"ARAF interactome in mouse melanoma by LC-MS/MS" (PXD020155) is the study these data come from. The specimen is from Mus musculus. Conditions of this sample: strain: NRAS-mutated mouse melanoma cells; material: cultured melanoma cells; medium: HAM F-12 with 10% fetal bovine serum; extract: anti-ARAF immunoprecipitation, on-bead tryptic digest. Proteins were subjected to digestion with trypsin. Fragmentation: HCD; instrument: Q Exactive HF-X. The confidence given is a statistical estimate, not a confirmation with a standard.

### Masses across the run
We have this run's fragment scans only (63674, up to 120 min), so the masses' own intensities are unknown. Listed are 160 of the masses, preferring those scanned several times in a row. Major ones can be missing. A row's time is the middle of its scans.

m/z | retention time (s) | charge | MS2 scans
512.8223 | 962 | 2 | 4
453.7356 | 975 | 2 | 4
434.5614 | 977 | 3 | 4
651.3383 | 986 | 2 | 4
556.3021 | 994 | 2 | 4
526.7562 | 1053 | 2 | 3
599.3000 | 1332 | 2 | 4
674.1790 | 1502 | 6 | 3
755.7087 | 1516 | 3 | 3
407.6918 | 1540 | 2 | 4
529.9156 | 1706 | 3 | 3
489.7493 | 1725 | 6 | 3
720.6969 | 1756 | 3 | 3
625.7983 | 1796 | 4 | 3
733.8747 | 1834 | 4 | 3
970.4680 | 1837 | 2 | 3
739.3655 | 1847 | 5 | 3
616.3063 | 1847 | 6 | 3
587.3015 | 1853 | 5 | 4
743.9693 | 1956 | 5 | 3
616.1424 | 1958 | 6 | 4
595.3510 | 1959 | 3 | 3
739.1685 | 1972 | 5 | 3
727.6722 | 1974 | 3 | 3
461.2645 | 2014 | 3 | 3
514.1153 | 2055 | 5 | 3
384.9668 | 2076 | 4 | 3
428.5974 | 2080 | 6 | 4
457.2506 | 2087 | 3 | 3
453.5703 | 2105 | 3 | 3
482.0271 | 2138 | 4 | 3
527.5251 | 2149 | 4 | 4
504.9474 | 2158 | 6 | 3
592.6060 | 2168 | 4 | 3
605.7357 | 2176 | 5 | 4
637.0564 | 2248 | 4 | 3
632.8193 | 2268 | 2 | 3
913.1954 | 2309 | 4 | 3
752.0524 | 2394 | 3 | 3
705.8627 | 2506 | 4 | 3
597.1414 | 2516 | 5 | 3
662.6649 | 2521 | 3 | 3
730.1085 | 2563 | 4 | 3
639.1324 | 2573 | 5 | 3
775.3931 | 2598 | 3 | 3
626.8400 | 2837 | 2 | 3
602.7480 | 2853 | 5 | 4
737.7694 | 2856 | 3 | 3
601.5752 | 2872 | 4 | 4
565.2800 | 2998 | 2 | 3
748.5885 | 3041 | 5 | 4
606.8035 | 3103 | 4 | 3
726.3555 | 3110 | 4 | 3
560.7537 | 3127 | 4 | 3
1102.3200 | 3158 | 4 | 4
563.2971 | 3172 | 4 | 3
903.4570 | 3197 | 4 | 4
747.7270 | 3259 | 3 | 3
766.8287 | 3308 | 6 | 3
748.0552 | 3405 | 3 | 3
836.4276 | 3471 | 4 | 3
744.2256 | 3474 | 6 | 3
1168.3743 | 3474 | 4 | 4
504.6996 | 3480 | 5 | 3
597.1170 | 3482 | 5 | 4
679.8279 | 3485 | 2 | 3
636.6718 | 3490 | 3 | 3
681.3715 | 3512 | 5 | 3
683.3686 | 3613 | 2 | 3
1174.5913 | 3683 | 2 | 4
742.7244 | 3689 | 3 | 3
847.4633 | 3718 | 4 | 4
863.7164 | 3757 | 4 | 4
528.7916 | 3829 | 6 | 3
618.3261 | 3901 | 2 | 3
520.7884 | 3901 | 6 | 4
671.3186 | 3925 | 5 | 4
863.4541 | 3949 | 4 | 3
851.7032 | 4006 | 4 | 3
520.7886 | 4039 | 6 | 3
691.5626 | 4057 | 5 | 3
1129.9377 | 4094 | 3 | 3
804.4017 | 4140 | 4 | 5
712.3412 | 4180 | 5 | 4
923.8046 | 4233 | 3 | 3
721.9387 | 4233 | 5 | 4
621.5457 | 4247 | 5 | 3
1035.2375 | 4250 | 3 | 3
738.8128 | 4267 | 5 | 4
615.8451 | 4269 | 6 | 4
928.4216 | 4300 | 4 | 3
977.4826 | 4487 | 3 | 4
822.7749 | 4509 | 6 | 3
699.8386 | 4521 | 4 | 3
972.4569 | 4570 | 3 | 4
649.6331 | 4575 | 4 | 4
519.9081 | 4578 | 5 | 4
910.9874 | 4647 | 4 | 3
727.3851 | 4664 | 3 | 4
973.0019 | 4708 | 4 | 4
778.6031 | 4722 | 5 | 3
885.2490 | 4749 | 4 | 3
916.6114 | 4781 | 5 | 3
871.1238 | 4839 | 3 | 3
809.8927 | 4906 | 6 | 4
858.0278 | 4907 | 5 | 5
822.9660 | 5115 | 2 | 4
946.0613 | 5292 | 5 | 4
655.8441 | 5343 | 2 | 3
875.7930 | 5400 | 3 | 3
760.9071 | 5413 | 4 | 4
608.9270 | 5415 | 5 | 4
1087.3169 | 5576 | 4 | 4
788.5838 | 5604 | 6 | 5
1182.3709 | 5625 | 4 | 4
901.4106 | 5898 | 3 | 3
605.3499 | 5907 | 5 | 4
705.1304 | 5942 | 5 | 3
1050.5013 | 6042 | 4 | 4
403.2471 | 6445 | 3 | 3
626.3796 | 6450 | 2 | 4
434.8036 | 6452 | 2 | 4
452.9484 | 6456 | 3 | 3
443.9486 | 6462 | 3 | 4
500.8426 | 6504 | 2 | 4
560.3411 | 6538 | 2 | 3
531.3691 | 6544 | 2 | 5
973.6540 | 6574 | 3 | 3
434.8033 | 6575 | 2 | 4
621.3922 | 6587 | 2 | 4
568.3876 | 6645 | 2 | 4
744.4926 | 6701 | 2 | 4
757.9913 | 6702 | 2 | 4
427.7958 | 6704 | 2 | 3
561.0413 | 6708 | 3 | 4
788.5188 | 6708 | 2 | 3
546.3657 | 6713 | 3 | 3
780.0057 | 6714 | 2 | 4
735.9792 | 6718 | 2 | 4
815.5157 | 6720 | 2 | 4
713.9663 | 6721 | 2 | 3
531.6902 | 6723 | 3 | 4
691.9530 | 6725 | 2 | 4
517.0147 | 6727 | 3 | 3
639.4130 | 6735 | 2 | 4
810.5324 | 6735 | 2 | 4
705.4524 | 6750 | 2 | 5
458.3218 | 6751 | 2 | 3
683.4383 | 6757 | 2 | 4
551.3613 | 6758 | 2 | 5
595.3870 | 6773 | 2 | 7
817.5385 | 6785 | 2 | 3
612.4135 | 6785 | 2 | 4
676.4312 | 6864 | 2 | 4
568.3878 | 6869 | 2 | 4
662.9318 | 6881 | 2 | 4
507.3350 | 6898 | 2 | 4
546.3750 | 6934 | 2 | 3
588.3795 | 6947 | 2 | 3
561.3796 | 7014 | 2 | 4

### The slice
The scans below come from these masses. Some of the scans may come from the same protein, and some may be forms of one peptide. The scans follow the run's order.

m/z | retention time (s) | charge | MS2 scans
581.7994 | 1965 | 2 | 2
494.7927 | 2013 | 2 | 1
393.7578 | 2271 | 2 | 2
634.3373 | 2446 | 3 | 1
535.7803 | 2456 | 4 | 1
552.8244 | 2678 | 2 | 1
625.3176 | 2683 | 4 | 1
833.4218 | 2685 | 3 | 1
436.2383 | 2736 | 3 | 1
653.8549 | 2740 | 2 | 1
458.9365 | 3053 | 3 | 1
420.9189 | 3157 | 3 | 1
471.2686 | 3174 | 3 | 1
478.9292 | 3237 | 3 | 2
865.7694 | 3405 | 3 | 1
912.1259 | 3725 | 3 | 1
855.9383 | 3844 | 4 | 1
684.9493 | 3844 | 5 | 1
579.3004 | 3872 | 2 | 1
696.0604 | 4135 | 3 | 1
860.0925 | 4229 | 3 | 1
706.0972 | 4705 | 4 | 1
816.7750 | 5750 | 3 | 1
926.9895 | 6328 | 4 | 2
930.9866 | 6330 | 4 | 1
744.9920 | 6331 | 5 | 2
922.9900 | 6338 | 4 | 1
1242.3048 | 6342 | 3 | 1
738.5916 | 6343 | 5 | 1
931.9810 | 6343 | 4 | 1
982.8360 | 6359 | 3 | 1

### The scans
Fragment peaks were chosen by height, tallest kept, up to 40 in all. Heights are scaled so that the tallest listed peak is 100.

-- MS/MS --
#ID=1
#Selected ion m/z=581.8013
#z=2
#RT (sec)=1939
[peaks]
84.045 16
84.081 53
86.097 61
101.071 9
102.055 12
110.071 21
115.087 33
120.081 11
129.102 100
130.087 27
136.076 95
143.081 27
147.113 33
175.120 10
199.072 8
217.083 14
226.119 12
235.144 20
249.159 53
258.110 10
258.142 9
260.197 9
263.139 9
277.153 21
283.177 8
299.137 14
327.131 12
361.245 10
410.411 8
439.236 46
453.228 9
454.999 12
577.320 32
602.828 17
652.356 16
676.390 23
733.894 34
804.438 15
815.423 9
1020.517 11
Ranking:
  AADTQVSETLK | 99%
Source protein: Stalled ribosome sensor GCN1 (Gcn1, E9PVA8)
Peak labels:
y1 147.113
y2 260.197
y3 361.245
y5 577.320
y6 676.390
y7 804.438
y9 1020.517
b2 143.081
b3 258.110
y1-H2O 129.102
y1-NH3 130.087
a2 115.087
immonium E-H2O 84.045
immonium K-NH3 84.081
immonium L/I 86.097
immonium Q 101.071
immonium E 102.055

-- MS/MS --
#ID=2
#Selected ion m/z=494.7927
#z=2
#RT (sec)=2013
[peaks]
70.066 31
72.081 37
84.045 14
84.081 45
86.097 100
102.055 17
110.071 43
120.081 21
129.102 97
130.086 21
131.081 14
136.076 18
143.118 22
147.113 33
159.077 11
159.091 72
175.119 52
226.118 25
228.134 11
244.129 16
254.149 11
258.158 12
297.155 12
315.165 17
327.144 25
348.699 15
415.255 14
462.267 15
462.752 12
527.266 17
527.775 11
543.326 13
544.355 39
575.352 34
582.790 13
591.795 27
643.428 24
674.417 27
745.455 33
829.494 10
Ranking:
  DKAVLSSLR | 99%
Source protein: a variant or close relative of HECT domain E3 ubiquitin protein ligase 4 (Hectd4, E9Q2E4)
Peak labels:
y1 175.119
y4 462.267
y5 575.352
y6 674.417
y7 745.455
b2 244.129
b3 315.165
b2-H2O 226.118
b3-H2O 297.155
immonium V 72.081
immonium K-NH3 84.081
immonium L/I 86.097

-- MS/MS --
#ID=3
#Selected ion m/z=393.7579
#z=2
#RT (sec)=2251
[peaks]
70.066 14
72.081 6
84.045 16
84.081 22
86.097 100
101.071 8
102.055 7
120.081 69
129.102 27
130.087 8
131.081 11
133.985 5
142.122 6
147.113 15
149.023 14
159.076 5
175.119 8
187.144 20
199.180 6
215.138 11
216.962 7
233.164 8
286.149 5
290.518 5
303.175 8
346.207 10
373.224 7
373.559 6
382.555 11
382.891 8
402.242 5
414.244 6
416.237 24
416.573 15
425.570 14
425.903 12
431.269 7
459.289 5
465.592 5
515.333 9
Ranking:
  LTIIAQK | 40%
Source protein: Stalled ribosome sensor GCN1 (Gcn1, E9PVA8), if the peptide is right
Peak labels:
y1 147.113
y3 346.207
y4 459.289
b2 215.138
y1-H2O 129.102
y1-NH3 130.087
a2 187.144
immonium Q-NH3 84.045
immonium K-NH3 84.081
immonium L/I 86.097
immonium Q 101.071

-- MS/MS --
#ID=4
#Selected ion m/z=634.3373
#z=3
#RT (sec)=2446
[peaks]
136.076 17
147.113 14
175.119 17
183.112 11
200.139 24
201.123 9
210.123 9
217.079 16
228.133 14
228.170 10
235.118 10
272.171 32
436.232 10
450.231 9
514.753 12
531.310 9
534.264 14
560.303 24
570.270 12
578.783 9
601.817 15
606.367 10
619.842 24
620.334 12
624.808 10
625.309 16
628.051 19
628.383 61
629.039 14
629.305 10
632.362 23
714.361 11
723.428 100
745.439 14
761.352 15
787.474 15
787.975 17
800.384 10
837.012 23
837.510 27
Ranking:
  KQREEEVEQLTGVVEK | 99%
Source protein: A-kinase anchor protein 9 (Akap9, Q70FJ1)
Peak labels:
y1 147.113
y5 531.310
y6 632.362
y7 745.439
b6 800.384
b7++ 450.231
b8++ 514.753
b9++ 578.783
b12++ 714.361
b9-NH3++ 570.270

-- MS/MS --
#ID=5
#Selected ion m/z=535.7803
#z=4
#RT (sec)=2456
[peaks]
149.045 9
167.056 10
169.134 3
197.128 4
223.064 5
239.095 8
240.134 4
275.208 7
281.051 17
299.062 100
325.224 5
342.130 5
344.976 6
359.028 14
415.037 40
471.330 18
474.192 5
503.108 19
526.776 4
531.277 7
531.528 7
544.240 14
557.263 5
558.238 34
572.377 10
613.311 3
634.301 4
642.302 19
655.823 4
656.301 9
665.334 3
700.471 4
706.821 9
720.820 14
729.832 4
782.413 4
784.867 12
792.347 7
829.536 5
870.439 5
Ranking: unidentified

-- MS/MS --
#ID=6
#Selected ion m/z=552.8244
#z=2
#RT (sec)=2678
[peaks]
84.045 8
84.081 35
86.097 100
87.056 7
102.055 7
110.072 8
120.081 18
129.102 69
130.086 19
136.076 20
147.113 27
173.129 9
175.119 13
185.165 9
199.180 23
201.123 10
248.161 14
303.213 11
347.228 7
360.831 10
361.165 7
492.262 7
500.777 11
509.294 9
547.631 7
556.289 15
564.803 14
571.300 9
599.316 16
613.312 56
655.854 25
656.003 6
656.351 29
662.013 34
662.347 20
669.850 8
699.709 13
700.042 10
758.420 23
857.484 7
Ranking:
  LYRLPDVTK | 90%
Source protein: Glycylpeptide N-tetradecanoyltransferase 2 (Nmt2, O70311)
Peak labels:
y1 147.113
y2 248.161
y3 347.228
b6 758.420
b7 857.484
y1-H2O 129.102
y1-NH3 130.086
immonium K-NH3 84.081
immonium L/I 86.097
immonium Y 136.076

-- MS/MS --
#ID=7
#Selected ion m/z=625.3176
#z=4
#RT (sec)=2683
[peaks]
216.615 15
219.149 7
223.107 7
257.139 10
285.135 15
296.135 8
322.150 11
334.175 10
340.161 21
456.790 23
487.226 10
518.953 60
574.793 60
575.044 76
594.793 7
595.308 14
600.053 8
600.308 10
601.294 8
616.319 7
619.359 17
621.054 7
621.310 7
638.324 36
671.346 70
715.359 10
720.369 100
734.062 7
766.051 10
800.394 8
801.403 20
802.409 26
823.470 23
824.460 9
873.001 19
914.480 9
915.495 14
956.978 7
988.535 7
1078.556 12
Ranking:
  TTHFVEGGDAGNREDQINRLIR | 90%
Source protein: Large ribosomal subunit protein uL30 (Rpl7, P14148)
Peak labels:
y7++ 456.790
y13+++ 518.953
y16+++ 595.308
y17++ 956.978
y17+++ 638.324
y18+++ 671.346
y19+++ 720.369
y20+++ 766.051
y20++++ 574.793
y21++++ 600.053
b3 340.161
b4 487.226
b3-H2O 322.150
parent-NH3++++ 621.054
internal HF-CO 257.139
internal HF 285.135
y20++++ isotope 575.044
y21++++ isotope 600.308
parent-NH3++++ isotope 621.310

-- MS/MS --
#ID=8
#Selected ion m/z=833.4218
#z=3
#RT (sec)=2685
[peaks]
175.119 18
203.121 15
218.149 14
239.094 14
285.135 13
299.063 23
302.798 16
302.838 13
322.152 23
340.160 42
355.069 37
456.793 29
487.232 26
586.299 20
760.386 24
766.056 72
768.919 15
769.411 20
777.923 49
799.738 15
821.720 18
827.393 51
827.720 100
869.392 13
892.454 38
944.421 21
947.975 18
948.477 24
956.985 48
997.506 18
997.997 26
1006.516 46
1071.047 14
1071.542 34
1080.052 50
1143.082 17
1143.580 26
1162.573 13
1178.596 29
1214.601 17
The same neutral mass as scan 7, at another charge and at about the same time. The peaks in common include that scan's b3, b4, y7++, y17++ and y20+++.
Ranking:
  TTHFVEGGDAGNREDQINRLIR | 90%
Source protein: Large ribosomal subunit protein uL30 (Rpl7, P14148)
Peak labels:
y1 175.119
y7++ 456.793
y13++ 777.923
y16++ 892.454
y17++ 956.985
y18++ 1006.516
y19++ 1080.052
y20+++ 766.056
y21+++ 799.738
b3 340.160
b4 487.232
b5 586.299
b9 944.421
b21++ 1162.573
y13-H2O++ 768.919
y13-NH3++ 769.411
y17-H2O++ 947.975
y17-NH3++ 948.477
y18-H2O++ 997.506
y18-NH3++ 997.997
y19-H2O++ 1071.047
y19-NH3++ 1071.542
b3-H2O 322.152
internal HF 285.135

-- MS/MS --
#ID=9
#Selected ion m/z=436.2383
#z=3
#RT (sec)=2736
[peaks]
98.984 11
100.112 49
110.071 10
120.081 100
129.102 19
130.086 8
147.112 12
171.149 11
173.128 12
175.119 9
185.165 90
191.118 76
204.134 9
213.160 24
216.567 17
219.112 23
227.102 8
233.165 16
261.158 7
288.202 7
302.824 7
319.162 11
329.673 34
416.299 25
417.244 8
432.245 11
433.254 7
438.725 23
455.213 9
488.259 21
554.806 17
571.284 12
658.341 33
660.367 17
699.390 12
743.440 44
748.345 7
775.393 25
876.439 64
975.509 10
Ranking:
  AFIVTDEDIRK | 99%
Source protein: Methyl-CpG-binding domain protein 2 (Mbd2, Q9Z2E1)
Peak labels:
y1 147.112
y3 416.299
y5 660.367
y6 775.393
y7 876.439
y7++ 438.725
y8 975.509
y8++ 488.259
b2 219.112
y1-H2O 129.102
y1-NH3 130.086
a2 191.118
internal IV-CO 185.165
internal IV 213.160
internal FI-CO 233.165
internal FI 261.158
immonium F 120.081

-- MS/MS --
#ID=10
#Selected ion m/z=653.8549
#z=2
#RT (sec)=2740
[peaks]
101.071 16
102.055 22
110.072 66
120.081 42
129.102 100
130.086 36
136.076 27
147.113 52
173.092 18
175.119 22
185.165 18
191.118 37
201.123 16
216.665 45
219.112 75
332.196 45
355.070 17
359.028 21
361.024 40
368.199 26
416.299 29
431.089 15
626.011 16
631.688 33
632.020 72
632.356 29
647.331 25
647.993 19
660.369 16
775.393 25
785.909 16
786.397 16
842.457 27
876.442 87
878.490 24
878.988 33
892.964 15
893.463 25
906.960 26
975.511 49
The same neutral mass as scan 9, in a different charge state and at about the same time. Shared peaks include scan 9's b2, y1, y3, y5, y6, y7 and y8.
Ranking:
  AFIVTDEDIRK | 99%
Source protein: Methyl-CpG-binding domain protein 2 (Mbd2, Q9Z2E1)
Peak labels:
y1 147.113
y3 416.299
y5 660.369
y6 775.393
y7 876.442
y8 975.511
b2 219.112
b3 332.196
b6 647.331
y1-H2O 129.102
y1-NH3 130.086
a2 191.118
immonium E 102.055
immonium F 120.081

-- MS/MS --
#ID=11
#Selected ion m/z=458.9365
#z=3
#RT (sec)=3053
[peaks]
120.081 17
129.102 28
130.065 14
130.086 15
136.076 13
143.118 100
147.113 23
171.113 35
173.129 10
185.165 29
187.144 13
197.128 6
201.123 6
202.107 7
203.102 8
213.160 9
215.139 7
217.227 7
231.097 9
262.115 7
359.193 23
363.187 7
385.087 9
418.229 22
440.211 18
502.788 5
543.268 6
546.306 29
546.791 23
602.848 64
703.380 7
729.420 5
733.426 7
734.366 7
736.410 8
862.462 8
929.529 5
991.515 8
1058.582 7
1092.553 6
Ranking:
  AVLSSLRTALSEK | 90%
Source protein: a variant or close relative of HECT domain E3 ubiquitin protein ligase 4 (Hectd4, E9Q2E4)
Peak labels:
y1 147.113
y3 363.187
y9++ 502.788
y10++ 546.306
y11++ 602.848
b2 171.113
y1-H2O 129.102
y1-NH3 130.086
a2 143.118
internal LS-CO 173.129
internal VL-CO 185.165
internal LS 201.123
internal VL 213.160
Likely also present: AVITEEFKVPDK/3 at m/z 459.25, with y3 359.193, y6 733.426, y7 862.462, y8 991.515, y9 1092.553

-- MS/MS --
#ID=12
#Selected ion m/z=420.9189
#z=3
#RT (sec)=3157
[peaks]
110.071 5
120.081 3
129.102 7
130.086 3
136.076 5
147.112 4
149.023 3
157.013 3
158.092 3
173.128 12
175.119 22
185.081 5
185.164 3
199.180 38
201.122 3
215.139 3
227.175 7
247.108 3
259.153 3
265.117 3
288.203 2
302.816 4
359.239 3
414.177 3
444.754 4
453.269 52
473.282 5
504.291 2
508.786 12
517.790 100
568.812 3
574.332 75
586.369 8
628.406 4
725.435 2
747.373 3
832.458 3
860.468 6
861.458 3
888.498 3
Ranking:
  LLEYRLNALR | 99%
Source protein: HECT domain E3 ubiquitin protein ligase 4 (Hectd4, E9Q2E4)
Peak labels:
y1 175.119
y2 288.203
y3 359.239
y4 473.282
y5 586.369
y7++ 453.269
y8++ 517.790
y9++ 574.332
b2 227.175
y1-NH3 158.092
y6-NH3 725.435
y7-NH3 888.498
y7-NH3++ 444.754
y8-H2O++ 508.786
a2 199.180
immonium Y 136.076

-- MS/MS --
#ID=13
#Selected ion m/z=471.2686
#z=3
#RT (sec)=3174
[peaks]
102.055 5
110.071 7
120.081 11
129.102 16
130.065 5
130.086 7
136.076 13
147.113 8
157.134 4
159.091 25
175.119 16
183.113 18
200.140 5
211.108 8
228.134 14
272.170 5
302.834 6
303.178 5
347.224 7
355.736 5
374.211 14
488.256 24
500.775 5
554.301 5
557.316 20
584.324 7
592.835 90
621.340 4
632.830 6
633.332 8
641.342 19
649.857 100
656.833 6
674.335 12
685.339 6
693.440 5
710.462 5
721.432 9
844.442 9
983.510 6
Ranking:
  LNALRGLWNAQR | 99%
Source protein: HECT domain E3 ubiquitin protein ligase 4 (Hectd4, E9Q2E4)
Peak labels:
y1 175.119
y2 303.178
y3 374.211
y4 488.256
y5 674.335
y7 844.442
y8++ 500.775
y9++ 557.316
y10++ 592.835
y11++ 649.857
b2 228.134
y8-NH3 983.510
y10-NH3++ 584.324
y11-NH3++ 641.342
b2-NH3 211.108
b7-NH3 721.432
a2 200.140
immonium W 159.091

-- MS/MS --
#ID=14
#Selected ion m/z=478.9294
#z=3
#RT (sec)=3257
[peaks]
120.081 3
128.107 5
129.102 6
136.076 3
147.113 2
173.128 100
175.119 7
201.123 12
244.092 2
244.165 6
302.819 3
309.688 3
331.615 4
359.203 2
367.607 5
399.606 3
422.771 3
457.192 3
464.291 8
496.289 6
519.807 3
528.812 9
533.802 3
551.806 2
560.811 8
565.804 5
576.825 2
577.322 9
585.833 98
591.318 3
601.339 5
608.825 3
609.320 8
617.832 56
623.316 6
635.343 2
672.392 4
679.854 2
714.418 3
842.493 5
Ranking:
  SINEM(ox)LLSRLSR | 99%
Source protein: HECT domain E3 ubiquitin protein ligase 4 (Hectd4, E9Q2E4)
Peak labels:
y1 175.119
y5++ 309.688
y7++ 422.771
y8++ 496.289
y9++ 560.811
y10++ 617.832
b2 201.123
y5-NH3 601.339
y8-CH4SO++ 464.291
y9-CH4SO++ 528.812
y9-H2O++ 551.806
y10-CH4SO++ 585.833
y10-H2O++ 608.825
y10-NH3++ 609.320
a2 173.128
internal NE 244.092

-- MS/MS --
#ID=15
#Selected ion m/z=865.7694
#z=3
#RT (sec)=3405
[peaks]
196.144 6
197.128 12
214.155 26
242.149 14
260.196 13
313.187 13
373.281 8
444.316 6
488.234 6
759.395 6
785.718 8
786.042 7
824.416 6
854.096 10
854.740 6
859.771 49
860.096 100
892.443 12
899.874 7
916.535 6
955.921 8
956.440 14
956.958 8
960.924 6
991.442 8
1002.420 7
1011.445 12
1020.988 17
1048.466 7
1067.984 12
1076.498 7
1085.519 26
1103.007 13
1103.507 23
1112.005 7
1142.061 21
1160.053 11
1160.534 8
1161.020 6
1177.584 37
Ranking:
  QLALEEQHEREGSGDEETLALLK | 90%
Source protein: HECT domain E3 ubiquitin protein ligase 4 (Hectd4, E9Q2E4)
Peak labels:
y2 260.196
y3 373.281
y4 444.316
y8 916.535
y14++ 759.395
y16++ 892.443
y18++ 1020.988
y19++ 1085.519
y20++ 1142.061
y21++ 1177.584
b2 242.149
b3 313.187
b19++ 1076.498
b20++ 1112.005
b17-NH3++ 960.924
b18-NH3++ 1011.445
b19-NH3++ 1067.984
b20-H2O++ 1103.007
b20-NH3++ 1103.507
b21-NH3++ 1160.053
a2 214.155
parent-H2O+++ 859.771
parent-NH3+++ 860.096

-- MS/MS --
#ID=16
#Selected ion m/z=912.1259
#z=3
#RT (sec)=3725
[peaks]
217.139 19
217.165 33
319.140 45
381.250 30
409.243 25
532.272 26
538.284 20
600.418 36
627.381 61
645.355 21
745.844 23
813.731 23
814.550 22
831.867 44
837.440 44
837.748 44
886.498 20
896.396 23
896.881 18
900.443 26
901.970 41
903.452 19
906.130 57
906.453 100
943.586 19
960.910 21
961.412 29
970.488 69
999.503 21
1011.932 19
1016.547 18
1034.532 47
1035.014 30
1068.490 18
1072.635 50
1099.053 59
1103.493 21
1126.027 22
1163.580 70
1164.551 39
Ranking:
  (pyro)-QLALEEQHEREGSGDEETLALLKR | 99%
Source protein: HECT domain E3 ubiquitin protein ligase 4 (Hectd4, E9Q2E4)
Peak labels:
y5 600.418
y7 814.550
y8 943.586
y9 1072.635
y15++ 837.440
y16++ 901.970
y17++ 970.488
y18++ 1034.532
y19++ 1099.053
y20++ 1163.580
b4 409.243
b5 538.284
b13++ 745.844
b15++ 831.867
b16++ 896.396
b17++ 960.910
b20++ 1103.493
a4 381.250
parent-H2O+++ 906.130
parent-NH3+++ 906.453
b17++ isotope 961.412

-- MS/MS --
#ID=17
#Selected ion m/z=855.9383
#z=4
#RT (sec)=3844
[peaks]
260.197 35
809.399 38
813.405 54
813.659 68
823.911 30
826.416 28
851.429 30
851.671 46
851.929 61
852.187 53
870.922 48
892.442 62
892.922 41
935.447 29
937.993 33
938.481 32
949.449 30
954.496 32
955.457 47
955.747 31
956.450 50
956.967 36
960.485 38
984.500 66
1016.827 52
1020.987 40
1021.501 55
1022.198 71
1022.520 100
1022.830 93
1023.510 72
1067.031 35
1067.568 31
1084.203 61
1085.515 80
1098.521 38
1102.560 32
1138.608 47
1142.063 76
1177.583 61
Compared with scan 15, this peptide measures about 825.44 Da heavier. Recurring here: scan 15's y2, y16++, y18++, y19++, y20++ and y21++. Moved by the same mass: that scan's b2 to 1067.568 (b9 here), b3 to 1138.608 (b10 here).
Ranking:
  GLWNAQRQLALEEQHEREGSGDEETLALLK | 90%
Source protein: HECT domain E3 ubiquitin protein ligase 4 (Hectd4, E9Q2E4)
Peak labels:
y2 260.197
y15++ 823.911
y16++ 892.442
y18++ 1020.987
y19++ 1085.515
y20++ 1142.063
y21++ 1177.583
y25+++ 960.485
y27+++ 1022.198
y28+++ 1084.203
y28++++ 813.405
b7 826.416
b8 954.496
b9 1067.568
b10 1138.608
b25+++ 955.457
b27+++ 1016.827
b7-NH3 809.399
b17-H2O++ 1021.501
parent-H2O++++ 851.429
parent-NH3++++ 851.671
y28++++ isotope 813.659
parent-NH3++++ isotope 851.929
parent-NH3++++ 2nd isotope 852.187

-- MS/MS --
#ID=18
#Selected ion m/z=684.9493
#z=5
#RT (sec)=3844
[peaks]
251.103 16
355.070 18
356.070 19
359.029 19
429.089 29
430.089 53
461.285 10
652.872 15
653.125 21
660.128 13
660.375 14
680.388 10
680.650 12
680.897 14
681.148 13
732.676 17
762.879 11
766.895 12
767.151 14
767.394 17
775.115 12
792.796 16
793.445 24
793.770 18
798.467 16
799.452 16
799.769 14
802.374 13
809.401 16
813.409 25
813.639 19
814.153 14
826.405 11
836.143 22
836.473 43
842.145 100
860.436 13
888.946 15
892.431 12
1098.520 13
Ranking:
  GLWNAQRQLALEEQHEREGSGDEETLALLK | 60%
Source protein: HECT domain E3 ubiquitin protein ligase 4 (Hectd4, E9Q2E4), if the peptide is right
Peak labels:
y16++ 892.431
b7-NH3 809.401

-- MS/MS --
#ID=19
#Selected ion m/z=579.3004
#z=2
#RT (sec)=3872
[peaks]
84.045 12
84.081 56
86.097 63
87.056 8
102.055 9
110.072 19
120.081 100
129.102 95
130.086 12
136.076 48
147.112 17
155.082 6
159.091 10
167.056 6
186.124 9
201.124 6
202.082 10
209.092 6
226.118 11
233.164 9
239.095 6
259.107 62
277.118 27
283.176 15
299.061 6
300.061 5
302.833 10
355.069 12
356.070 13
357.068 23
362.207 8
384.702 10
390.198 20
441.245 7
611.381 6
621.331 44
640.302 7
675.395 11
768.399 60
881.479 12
Ranking:
  (ac)-SFLFGSRSSK | 90%
Source protein: MOB kinase activator 1B (Mob1b, Q8BPB0)
Peak labels:
y1 147.112
y6 621.331
y7 768.399
y7++ 384.702
y8 881.479
y8++ 441.245
b2 277.118
b3 390.198
y1-H2O 129.102
y1-NH3 130.086
b2-H2O 259.107
a1 102.055
a3 362.207
immonium K-NH3 84.081
immonium L/I 86.097
immonium F 120.081

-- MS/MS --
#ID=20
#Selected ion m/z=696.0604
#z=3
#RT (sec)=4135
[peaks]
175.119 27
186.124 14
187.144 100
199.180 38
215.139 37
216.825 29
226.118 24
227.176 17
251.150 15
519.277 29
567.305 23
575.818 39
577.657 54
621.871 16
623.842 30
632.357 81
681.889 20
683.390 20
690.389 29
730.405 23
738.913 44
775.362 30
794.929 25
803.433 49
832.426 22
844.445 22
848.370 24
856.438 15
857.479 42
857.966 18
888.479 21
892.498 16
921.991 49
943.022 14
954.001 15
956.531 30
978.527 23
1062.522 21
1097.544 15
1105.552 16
Ranking:
  LLEYRLNALRGLWNAQR | 90%
Source protein: HECT domain E3 ubiquitin protein ligase 4 (Hectd4, E9Q2E4)
Peak labels:
y1 175.119
y7 844.445
y14+++ 577.657
b2 227.176
b4 519.277
b10++ 621.871
b15++ 892.498
b16++ 956.531
y14-NH3++ 857.479
y15-NH3++ 921.991
y16-NH3++ 978.527
a2 199.180
parent-NH3+++ 690.389

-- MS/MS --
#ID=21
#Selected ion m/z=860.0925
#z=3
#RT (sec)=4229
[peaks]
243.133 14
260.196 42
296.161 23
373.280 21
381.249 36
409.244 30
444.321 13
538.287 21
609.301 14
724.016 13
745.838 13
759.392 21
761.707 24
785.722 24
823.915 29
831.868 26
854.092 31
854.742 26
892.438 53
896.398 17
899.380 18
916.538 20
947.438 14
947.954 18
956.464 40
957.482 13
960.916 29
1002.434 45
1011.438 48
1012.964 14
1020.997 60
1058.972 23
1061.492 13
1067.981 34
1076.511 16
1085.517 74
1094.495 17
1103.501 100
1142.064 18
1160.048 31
Against scan 15, this peptide measures about 17.03 Da lighter. Recurring here: that scan's y3, y4, y8, y14++, y16++, y18++, y19++ and y20++. Shifted by that mass, divided by the ion's charge: that scan's b3 to 296.161, b19++ to 1067.981, b20++ to 1103.501.
Ranking:
  (pyro)-QLALEEQHEREGSGDEETLALLK | 99%
Source protein: HECT domain E3 ubiquitin protein ligase 4 (Hectd4, E9Q2E4)
Peak labels:
y2 260.196
y3 373.280
y4 444.321
y8 916.538
y14++ 759.392
y15++ 823.915
y16++ 892.438
y17++ 956.464
y18++ 1020.997
y19++ 1085.517
y20++ 1142.064
y20+++ 761.707
b3 296.161
b4 409.244
b5 538.287
b9 1061.492
b10++ 609.301
b13++ 745.838
b15++ 831.868
b16++ 896.398
b17++ 960.916
b18++ 1011.438
b19++ 1067.981
b20++ 1103.501
b21++ 1160.048
y17-NH3++ 947.954
y19-H2O++ 1076.511
b18-H2O++ 1002.434
b19-H2O++ 1058.972
b20-H2O++ 1094.495
a4 381.249
parent-H2O+++ 854.092
internal LE 243.133

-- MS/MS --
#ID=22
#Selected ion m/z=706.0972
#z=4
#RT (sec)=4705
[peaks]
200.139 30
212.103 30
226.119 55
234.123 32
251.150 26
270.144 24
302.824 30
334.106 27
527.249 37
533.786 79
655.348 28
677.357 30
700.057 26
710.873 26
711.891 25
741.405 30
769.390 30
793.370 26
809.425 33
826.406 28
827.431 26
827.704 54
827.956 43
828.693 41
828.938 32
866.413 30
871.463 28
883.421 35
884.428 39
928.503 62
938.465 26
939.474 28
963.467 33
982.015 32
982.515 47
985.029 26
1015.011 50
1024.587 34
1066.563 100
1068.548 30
Ranking: unknown

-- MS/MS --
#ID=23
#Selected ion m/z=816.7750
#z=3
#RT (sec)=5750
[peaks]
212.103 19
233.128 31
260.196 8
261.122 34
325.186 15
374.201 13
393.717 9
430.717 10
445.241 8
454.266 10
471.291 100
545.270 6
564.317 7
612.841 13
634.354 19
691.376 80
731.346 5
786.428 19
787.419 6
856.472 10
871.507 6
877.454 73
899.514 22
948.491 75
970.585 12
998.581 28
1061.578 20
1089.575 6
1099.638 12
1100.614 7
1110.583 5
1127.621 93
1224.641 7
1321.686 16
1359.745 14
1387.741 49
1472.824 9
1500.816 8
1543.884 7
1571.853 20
Ranking:
  ASINMLRIVEPYIAWGYPNLK | 99%
Source protein: Large ribosomal subunit protein uL30 (Rpl7, P14148)
Peak labels:
y2 260.196
y4 471.291
y5 634.354
y6 691.376
y7 877.454
y8 948.491
y9 1061.578
y10 1224.641
y11 1321.686
b7 786.428
b7++ 393.717
b8 899.514
b9 998.581
b10 1127.621
b10++ 564.317
b11++ 612.841
b12 1387.741
b13 1500.816
b14 1571.853
y4-NH3 454.266
y7-NH3++ 430.717
b10-NH3 1110.583
a9 970.585
a12 1359.745
a13 1472.824
internal PN 212.103
internal PY-CO 233.128
internal PY 261.122
internal PNL 325.186
internal PYIA 445.241

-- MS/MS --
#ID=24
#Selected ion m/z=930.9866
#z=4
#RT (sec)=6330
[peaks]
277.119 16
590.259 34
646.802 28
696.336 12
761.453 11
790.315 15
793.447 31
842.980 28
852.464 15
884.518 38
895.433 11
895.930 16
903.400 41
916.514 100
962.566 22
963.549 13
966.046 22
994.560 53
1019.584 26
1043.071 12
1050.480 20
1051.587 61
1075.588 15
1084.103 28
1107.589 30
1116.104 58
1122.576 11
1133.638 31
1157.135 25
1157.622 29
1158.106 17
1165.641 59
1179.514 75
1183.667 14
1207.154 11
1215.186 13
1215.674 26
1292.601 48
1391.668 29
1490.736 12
Ranking:
  GHSVFM(ox)DIFELVVENGVFVANPLQERTILM(ox)RK | 90%
Source protein: HECT domain E3 ubiquitin protein ligase 4 (Hectd4, E9Q2E4)
Peak labels:
y13++ 793.447
y14++ 842.980
y15++ 916.514
y16++ 966.046
y17++ 994.560
y18++ 1051.587
y19++ 1116.104
y20++ 1165.641
y21++ 1215.186
b7 790.315
b8 903.400
b9 1050.480
b10 1179.514
b10++ 590.259
b11 1292.601
b11++ 646.802
b12 1391.668
b12++ 696.336
b13 1490.736
b16++ 895.930
y15-CH4SO++ 884.518
y17-CH4SO++ 962.566
y18-CH4SO++ 1019.584
y18-NH3++ 1043.071
y19-CH4SO++ 1084.103
y19-NH3++ 1107.589
y20-CH4SO++ 1133.638
y20-NH3++ 1157.135
internal FE 277.119

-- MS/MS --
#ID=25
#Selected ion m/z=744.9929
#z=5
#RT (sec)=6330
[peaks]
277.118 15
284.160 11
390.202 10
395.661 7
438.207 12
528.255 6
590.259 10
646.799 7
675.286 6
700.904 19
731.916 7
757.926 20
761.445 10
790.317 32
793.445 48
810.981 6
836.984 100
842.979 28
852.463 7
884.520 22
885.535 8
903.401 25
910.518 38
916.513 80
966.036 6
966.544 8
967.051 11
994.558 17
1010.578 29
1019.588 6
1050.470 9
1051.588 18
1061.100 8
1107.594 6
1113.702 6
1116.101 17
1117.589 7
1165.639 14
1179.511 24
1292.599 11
Same neutral mass as scan 24, in a different charge state and at about the same time. The peaks in common include that scan's b11++, y13++, y14++, y15++, y17++, y18++, y19++ and y20++.
Ranking:
  GHSVFM(ox)DIFELVVENGVFVANPLQERTILM(ox)RK | 99%
Source protein: HECT domain E3 ubiquitin protein ligase 4 (Hectd4, E9Q2E4)
Peak labels:
y11++ 700.904
y12++ 757.926
y13++ 793.445
y14++ 842.979
y15++ 916.513
y17++ 994.558
y18++ 1051.588
y19++ 1116.101
y20++ 1165.639
b5 528.255
b6 675.286
b7 790.317
b7++ 395.661
b8 903.401
b9 1050.470
b10 1179.511
b10++ 590.259
b11 1292.599
b11++ 646.799
y13-CH4SO++ 761.445
y14-CH4SO++ 810.981
y19-NH3++ 1107.594
internal FE 277.118
internal IFE 390.202

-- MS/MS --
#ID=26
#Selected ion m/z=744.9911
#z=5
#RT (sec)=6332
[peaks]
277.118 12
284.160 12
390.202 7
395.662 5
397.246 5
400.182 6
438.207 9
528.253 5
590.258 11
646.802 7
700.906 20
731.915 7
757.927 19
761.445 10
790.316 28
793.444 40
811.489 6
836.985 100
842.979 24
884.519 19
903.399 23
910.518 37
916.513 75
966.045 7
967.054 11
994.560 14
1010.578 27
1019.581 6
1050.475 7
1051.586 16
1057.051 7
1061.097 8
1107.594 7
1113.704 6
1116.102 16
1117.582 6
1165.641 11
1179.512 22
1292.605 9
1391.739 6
The same neutral mass as scan 24, in a different charge state and at about the same time. Shared peaks include scan 24's y13++, y14++, y15++, y16++, y17++, y18++, y19++ and y20++.
Ranking:
  GHSVFM(ox)DIFELVVENGVFVANPLQERTILM(ox)RK | 99%
Source protein: HECT domain E3 ubiquitin protein ligase 4 (Hectd4, E9Q2E4)
Peak labels:
y11++ 700.906
y12++ 757.927
y13++ 793.444
y14++ 842.979
y15++ 916.513
y16++ 966.045
y17++ 994.560
y18++ 1051.586
y19++ 1116.102
y20++ 1165.641
b5 528.253
b7 790.316
b7++ 395.662
b8 903.399
b9 1050.475
b10 1179.512
b10++ 590.258
b11 1292.605
b11++ 646.802
y13-CH4SO++ 761.445
y15-CH4SO++ 884.519
y18-CH4SO++ 1019.581
y19-NH3++ 1107.594
internal FE 277.118
internal IFE 390.202
internal VENG 400.182

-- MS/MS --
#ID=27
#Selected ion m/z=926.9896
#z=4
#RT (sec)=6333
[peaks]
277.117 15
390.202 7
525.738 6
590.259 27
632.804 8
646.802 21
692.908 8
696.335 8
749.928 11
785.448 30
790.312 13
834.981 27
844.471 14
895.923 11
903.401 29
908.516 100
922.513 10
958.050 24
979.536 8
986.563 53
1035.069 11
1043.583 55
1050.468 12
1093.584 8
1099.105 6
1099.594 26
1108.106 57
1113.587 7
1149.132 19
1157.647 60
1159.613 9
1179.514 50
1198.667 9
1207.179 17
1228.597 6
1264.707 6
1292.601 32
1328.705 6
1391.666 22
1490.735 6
Compared with scan 24, this peptide measures about 15.99 Da lighter. The peaks in common include that scan's b10, b10++, b11, b11++, b12, b12++, b13 and b16++. Shifted by that mass, divided by the ion's charge: that scan's y13++ to 785.448, y14++ to 834.981, y15++ to 908.516, y16++ to 958.050, y17++ to 986.563.
Ranking:
  GHSVFM(ox)DIFELVVENGVFVANPLQERTILMRK | 90%
Source protein: HECT domain E3 ubiquitin protein ligase 4 (Hectd4, E9Q2E4)
Peak labels:
y11++ 692.908
y12++ 749.928
y13++ 785.448
y14++ 834.981
y15++ 908.516
y16++ 958.050
y17++ 986.563
y18++ 1043.583
y19++ 1108.106
y20++ 1157.647
y21++ 1207.179
b7 790.312
b8 903.401
b9 1050.468
b9++ 525.738
b10 1179.514
b10++ 590.259
b11 1292.601
b11++ 646.802
b12 1391.666
b12++ 696.335
b13 1490.735
b16++ 895.923
y18-NH3++ 1035.069
y19-H2O++ 1099.105
y19-NH3++ 1099.594
y20-NH3++ 1149.132
y21-NH3++ 1198.667
b11-CH4SO 1228.597
internal FE 277.117
internal IFE 390.202

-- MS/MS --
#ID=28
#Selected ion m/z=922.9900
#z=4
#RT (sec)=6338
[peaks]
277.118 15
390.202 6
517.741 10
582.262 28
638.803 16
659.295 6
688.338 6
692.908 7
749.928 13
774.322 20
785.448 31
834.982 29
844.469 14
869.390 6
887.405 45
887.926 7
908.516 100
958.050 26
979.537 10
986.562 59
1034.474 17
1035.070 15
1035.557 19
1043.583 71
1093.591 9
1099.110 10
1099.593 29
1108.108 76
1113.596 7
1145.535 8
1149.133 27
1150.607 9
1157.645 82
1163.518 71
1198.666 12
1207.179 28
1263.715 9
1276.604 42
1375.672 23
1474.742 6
Against scan 27, this peptide measures about 16.00 Da lighter. Recurring here: that scan's y14++, y15++, y16++, y17++, y18++, y19++, y20++ and y21++. Shifted by that mass, divided by the ion's charge: scan 27's b7 to 774.322, b8 to 887.405, b9 to 1034.474, b9++ to 517.741, b10 to 1163.518.
Ranking:
  GHSVFMDIFELVVENGVFVANPLQERTILMRK | 99%
Source protein: HECT domain E3 ubiquitin protein ligase 4 (Hectd4, E9Q2E4)
Peak labels:
y11++ 692.908
y12++ 749.928
y13++ 785.448
y14++ 834.982
y15++ 908.516
y16++ 958.050
y17++ 986.562
y18++ 1043.583
y19++ 1108.108
y20++ 1157.645
y21++ 1207.179
y22++ 1263.715
b6 659.295
b7 774.322
b8 887.405
b9 1034.474
b9++ 517.741
b10 1163.518
b10++ 582.262
b11 1276.604
b11++ 638.803
b12 1375.672
b12++ 688.338
b13 1474.742
b16++ 887.926
y18-NH3++ 1035.070
y19-NH3++ 1099.593
y20-NH3++ 1149.133
y21-NH3++ 1198.666
b8-H2O 869.390
internal FE 277.118
internal IFE 390.202

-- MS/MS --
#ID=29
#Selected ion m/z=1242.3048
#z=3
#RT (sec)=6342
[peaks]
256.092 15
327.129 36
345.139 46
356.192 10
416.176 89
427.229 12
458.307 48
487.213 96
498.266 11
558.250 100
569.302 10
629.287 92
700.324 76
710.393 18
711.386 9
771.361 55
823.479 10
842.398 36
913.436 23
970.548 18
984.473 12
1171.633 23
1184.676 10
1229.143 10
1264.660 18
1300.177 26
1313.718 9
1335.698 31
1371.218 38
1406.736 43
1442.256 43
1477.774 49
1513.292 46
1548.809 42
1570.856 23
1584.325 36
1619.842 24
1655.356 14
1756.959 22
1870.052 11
Ranking:
  (ac)-GSSAAAAAAAAAAAAAADSAQWLSVKEETIFLHDGLIR | 99%
Source protein: HECT domain E3 ubiquitin protein ligase 4 (Hectd4, E9Q2E4)
Peak labels:
y4 458.307
y6 710.393
y7 823.479
y8 970.548
y10 1184.676
y11 1313.718
y13 1570.856
y15 1756.959
y16 1870.052
y20++ 1171.633
y21++ 1229.143
y22++ 1264.660
y23++ 1300.177
y24++ 1335.698
y25++ 1371.218
y26++ 1406.736
y27++ 1442.256
y28++ 1477.774
y29++ 1513.292
y30++ 1548.809
y31++ 1584.325
y32++ 1619.842
y33++ 1655.356
b4 345.139
b5 416.176
b6 487.213
b7 558.250
b8 629.287
b9 700.324
b10 771.361
b11 842.398
b12 913.436
b13 984.473
b3-H2O 256.092
b4-H2O 327.129

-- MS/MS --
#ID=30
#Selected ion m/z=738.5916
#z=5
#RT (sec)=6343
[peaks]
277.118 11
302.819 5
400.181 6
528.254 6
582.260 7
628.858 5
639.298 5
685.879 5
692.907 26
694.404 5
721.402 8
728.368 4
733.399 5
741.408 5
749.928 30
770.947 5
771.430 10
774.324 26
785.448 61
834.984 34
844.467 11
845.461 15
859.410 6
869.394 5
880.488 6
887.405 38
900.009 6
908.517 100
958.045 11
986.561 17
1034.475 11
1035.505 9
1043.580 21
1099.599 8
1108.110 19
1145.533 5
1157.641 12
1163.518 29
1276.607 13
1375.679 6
Same neutral mass as scan 28, at another charge and at about the same time. The peaks in common include that scan's y13++, y14++, y15++, y16++, y17++, y18++, y19++ and y20++.
Ranking:
  GHSVFMDIFELVVENGVFVANPLQERTILMRK | 99%
Source protein: HECT domain E3 ubiquitin protein ligase 4 (Hectd4, E9Q2E4)
Peak labels:
y11++ 692.907
y12++ 749.928
y13++ 785.448
y14++ 834.984
y15++ 908.517
y16++ 958.045
y17++ 986.561
y18++ 1043.580
y19++ 1108.110
y20++ 1157.641
b5 528.254
b7 774.324
b8 887.405
b9 1034.475
b10 1163.518
b10++ 582.260
b11 1276.607
b12 1375.679
b15++ 859.410
y12-NH3++ 741.408
y15-NH3++ 900.009
y19-NH3++ 1099.599
b8-H2O 869.394
internal FE 277.118
internal VENG 400.181

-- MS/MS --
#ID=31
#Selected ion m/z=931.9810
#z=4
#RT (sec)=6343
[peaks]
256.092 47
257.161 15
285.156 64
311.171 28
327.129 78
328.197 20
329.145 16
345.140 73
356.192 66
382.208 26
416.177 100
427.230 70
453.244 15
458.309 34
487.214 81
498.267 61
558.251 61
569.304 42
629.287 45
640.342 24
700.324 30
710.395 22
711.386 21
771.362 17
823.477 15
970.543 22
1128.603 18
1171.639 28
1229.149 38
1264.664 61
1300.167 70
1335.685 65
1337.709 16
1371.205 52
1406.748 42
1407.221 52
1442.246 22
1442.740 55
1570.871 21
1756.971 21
The same neutral mass as scan 29, at another charge and at about the same time. Recurring here: scan 29's y20++, y21++, y22++, y23++, y24++, y25++, y26++ and y27++.
Ranking:
  (ac)-GSSAAAAAAAAAAAAAADSAQWLSVKEETIFLHDGLIR | 99%
Source protein: HECT domain E3 ubiquitin protein ligase 4 (Hectd4, E9Q2E4)
Peak labels:
y4 458.309
y6 710.395
y7 823.477
y8 970.543
y12 1442.740
y13 1570.871
y15 1756.971
y20++ 1171.639
y21++ 1229.149
y22++ 1264.664
y23++ 1300.167
y24++ 1335.685
y25++ 1371.205
y26++ 1406.748
y27++ 1442.246
b4 345.140
b5 416.177
b6 487.214
b7 558.251
b8 629.287
b9 700.324
b10 771.362
b3-H2O 256.092
b4-H2O 327.129
internal AAAA 285.156
internal AAAD 329.145

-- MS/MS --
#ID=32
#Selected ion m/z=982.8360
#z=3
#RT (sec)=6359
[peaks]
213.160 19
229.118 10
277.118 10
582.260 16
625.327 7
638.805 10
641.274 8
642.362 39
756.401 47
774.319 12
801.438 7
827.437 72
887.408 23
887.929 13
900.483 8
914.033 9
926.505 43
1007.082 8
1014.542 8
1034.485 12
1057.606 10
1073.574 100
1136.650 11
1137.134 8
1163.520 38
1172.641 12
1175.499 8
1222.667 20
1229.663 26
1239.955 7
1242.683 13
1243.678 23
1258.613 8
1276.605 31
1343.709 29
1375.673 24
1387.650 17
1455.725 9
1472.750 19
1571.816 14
Against scan 30, this peptide measures about 742.44 Da lighter. The peaks in common include that scan's b7, b8, b9, b10, b10++, b11 and b12.
Ranking:
  GHSVFMDIFELVVENGVFVANPLQER | 99%
Source protein: HECT domain E3 ubiquitin protein ligase 4 (Hectd4, E9Q2E4)
Peak labels:
y5 642.362
y6 756.401
y7 827.437
y8 926.505
y9 1073.574
y10 1172.641
y11 1229.663
y12 1343.709
y13 1472.750
y14 1571.816
b7 774.319
b8 887.408
b9 1034.485
b10 1163.520
b10++ 582.260
b11 1276.605
b11++ 638.805
b12 1375.673
b16++ 887.929
y5-NH3 625.327
y13-NH3 1455.725
internal LV 213.160
internal DI 229.118
internal FE 277.118

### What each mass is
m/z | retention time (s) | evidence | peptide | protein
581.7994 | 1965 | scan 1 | AADTQVSETLK | Gcn1
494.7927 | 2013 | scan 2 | DKAVLSSLR | a variant or close relative of Hectd4
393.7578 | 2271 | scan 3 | LTIIAQK (only a guess) | Gcn1, if the peptide is right
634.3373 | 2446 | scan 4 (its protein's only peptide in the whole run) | KQREEEVEQLTGVVEK | Akap9 (rests on one peptide)
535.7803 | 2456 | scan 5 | unknown | -
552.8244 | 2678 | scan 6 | LYRLPDVTK | Nmt2
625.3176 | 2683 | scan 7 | TTHFVEGGDAGNREDQINRLIR | Rpl7
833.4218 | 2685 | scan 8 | TTHFVEGGDAGNREDQINRLIR | Rpl7
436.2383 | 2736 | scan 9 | AFIVTDEDIRK | Mbd2
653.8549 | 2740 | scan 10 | AFIVTDEDIRK | Mbd2
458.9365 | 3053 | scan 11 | AVLSSLRTALSEK | a variant or close relative of Hectd4
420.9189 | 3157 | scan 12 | LLEYRLNALR | Hectd4
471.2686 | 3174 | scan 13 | LNALRGLWNAQR | Hectd4
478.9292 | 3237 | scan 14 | SINEM(ox)LLSRLSR | Hectd4
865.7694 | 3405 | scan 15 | QLALEEQHEREGSGDEETLALLK | Hectd4
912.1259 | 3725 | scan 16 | (pyro)-QLALEEQHEREGSGDEETLALLKR | Hectd4
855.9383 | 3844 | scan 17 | GLWNAQRQLALEEQHEREGSGDEETLALLK | Hectd4
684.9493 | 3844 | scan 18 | GLWNAQRQLALEEQHEREGSGDEETLALLK (uncertain) | Hectd4, if the peptide is right
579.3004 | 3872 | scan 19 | (ac)-SFLFGSRSSK | Mob1b
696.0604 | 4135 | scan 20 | LLEYRLNALRGLWNAQR | Hectd4
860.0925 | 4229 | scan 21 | (pyro)-QLALEEQHEREGSGDEETLALLK | Hectd4
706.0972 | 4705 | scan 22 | unknown | -
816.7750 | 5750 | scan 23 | ASINMLRIVEPYIAWGYPNLK | Rpl7
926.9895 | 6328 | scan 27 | GHSVFM(ox)DIFELVVENGVFVANPLQERTILMRK | Hectd4
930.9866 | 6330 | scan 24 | GHSVFM(ox)DIFELVVENGVFVANPLQERTILM(ox)RK | Hectd4
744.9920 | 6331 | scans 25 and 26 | GHSVFM(ox)DIFELVVENGVFVANPLQERTILM(ox)RK | Hectd4
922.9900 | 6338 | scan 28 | GHSVFMDIFELVVENGVFVANPLQERTILMRK | Hectd4
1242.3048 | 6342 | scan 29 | (ac)-GSSAAAAAAAAAAAAAADSAQWLSVKEETIFLHDGLIR | Hectd4
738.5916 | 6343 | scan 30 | GHSVFMDIFELVVENGVFVANPLQERTILMRK | Hectd4
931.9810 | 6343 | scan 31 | (ac)-GSSAAAAAAAAAAAAAADSAQWLSVKEETIFLHDGLIR | Hectd4
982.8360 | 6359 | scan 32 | GHSVFMDIFELVVENGVFVANPLQER | Hectd4

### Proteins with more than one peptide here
- Scans 2, 11, 12, 13, 14, 15, 16, 17, 20, 21, 24, 25, 26, 27, 28, 29, 30, 31 and 32: 12 peptides of HECT domain E3 ubiquitin protein ligase 4 (Hectd4, E9Q2E4) or of its close relatives. Scan 18 may belong here too.
- Scans 7, 8 and 23: 2 peptides of Large ribosomal subunit protein uL30 (Rpl7, P14148). These scans cover residues 150-170 and 246-267 of its 270 residues.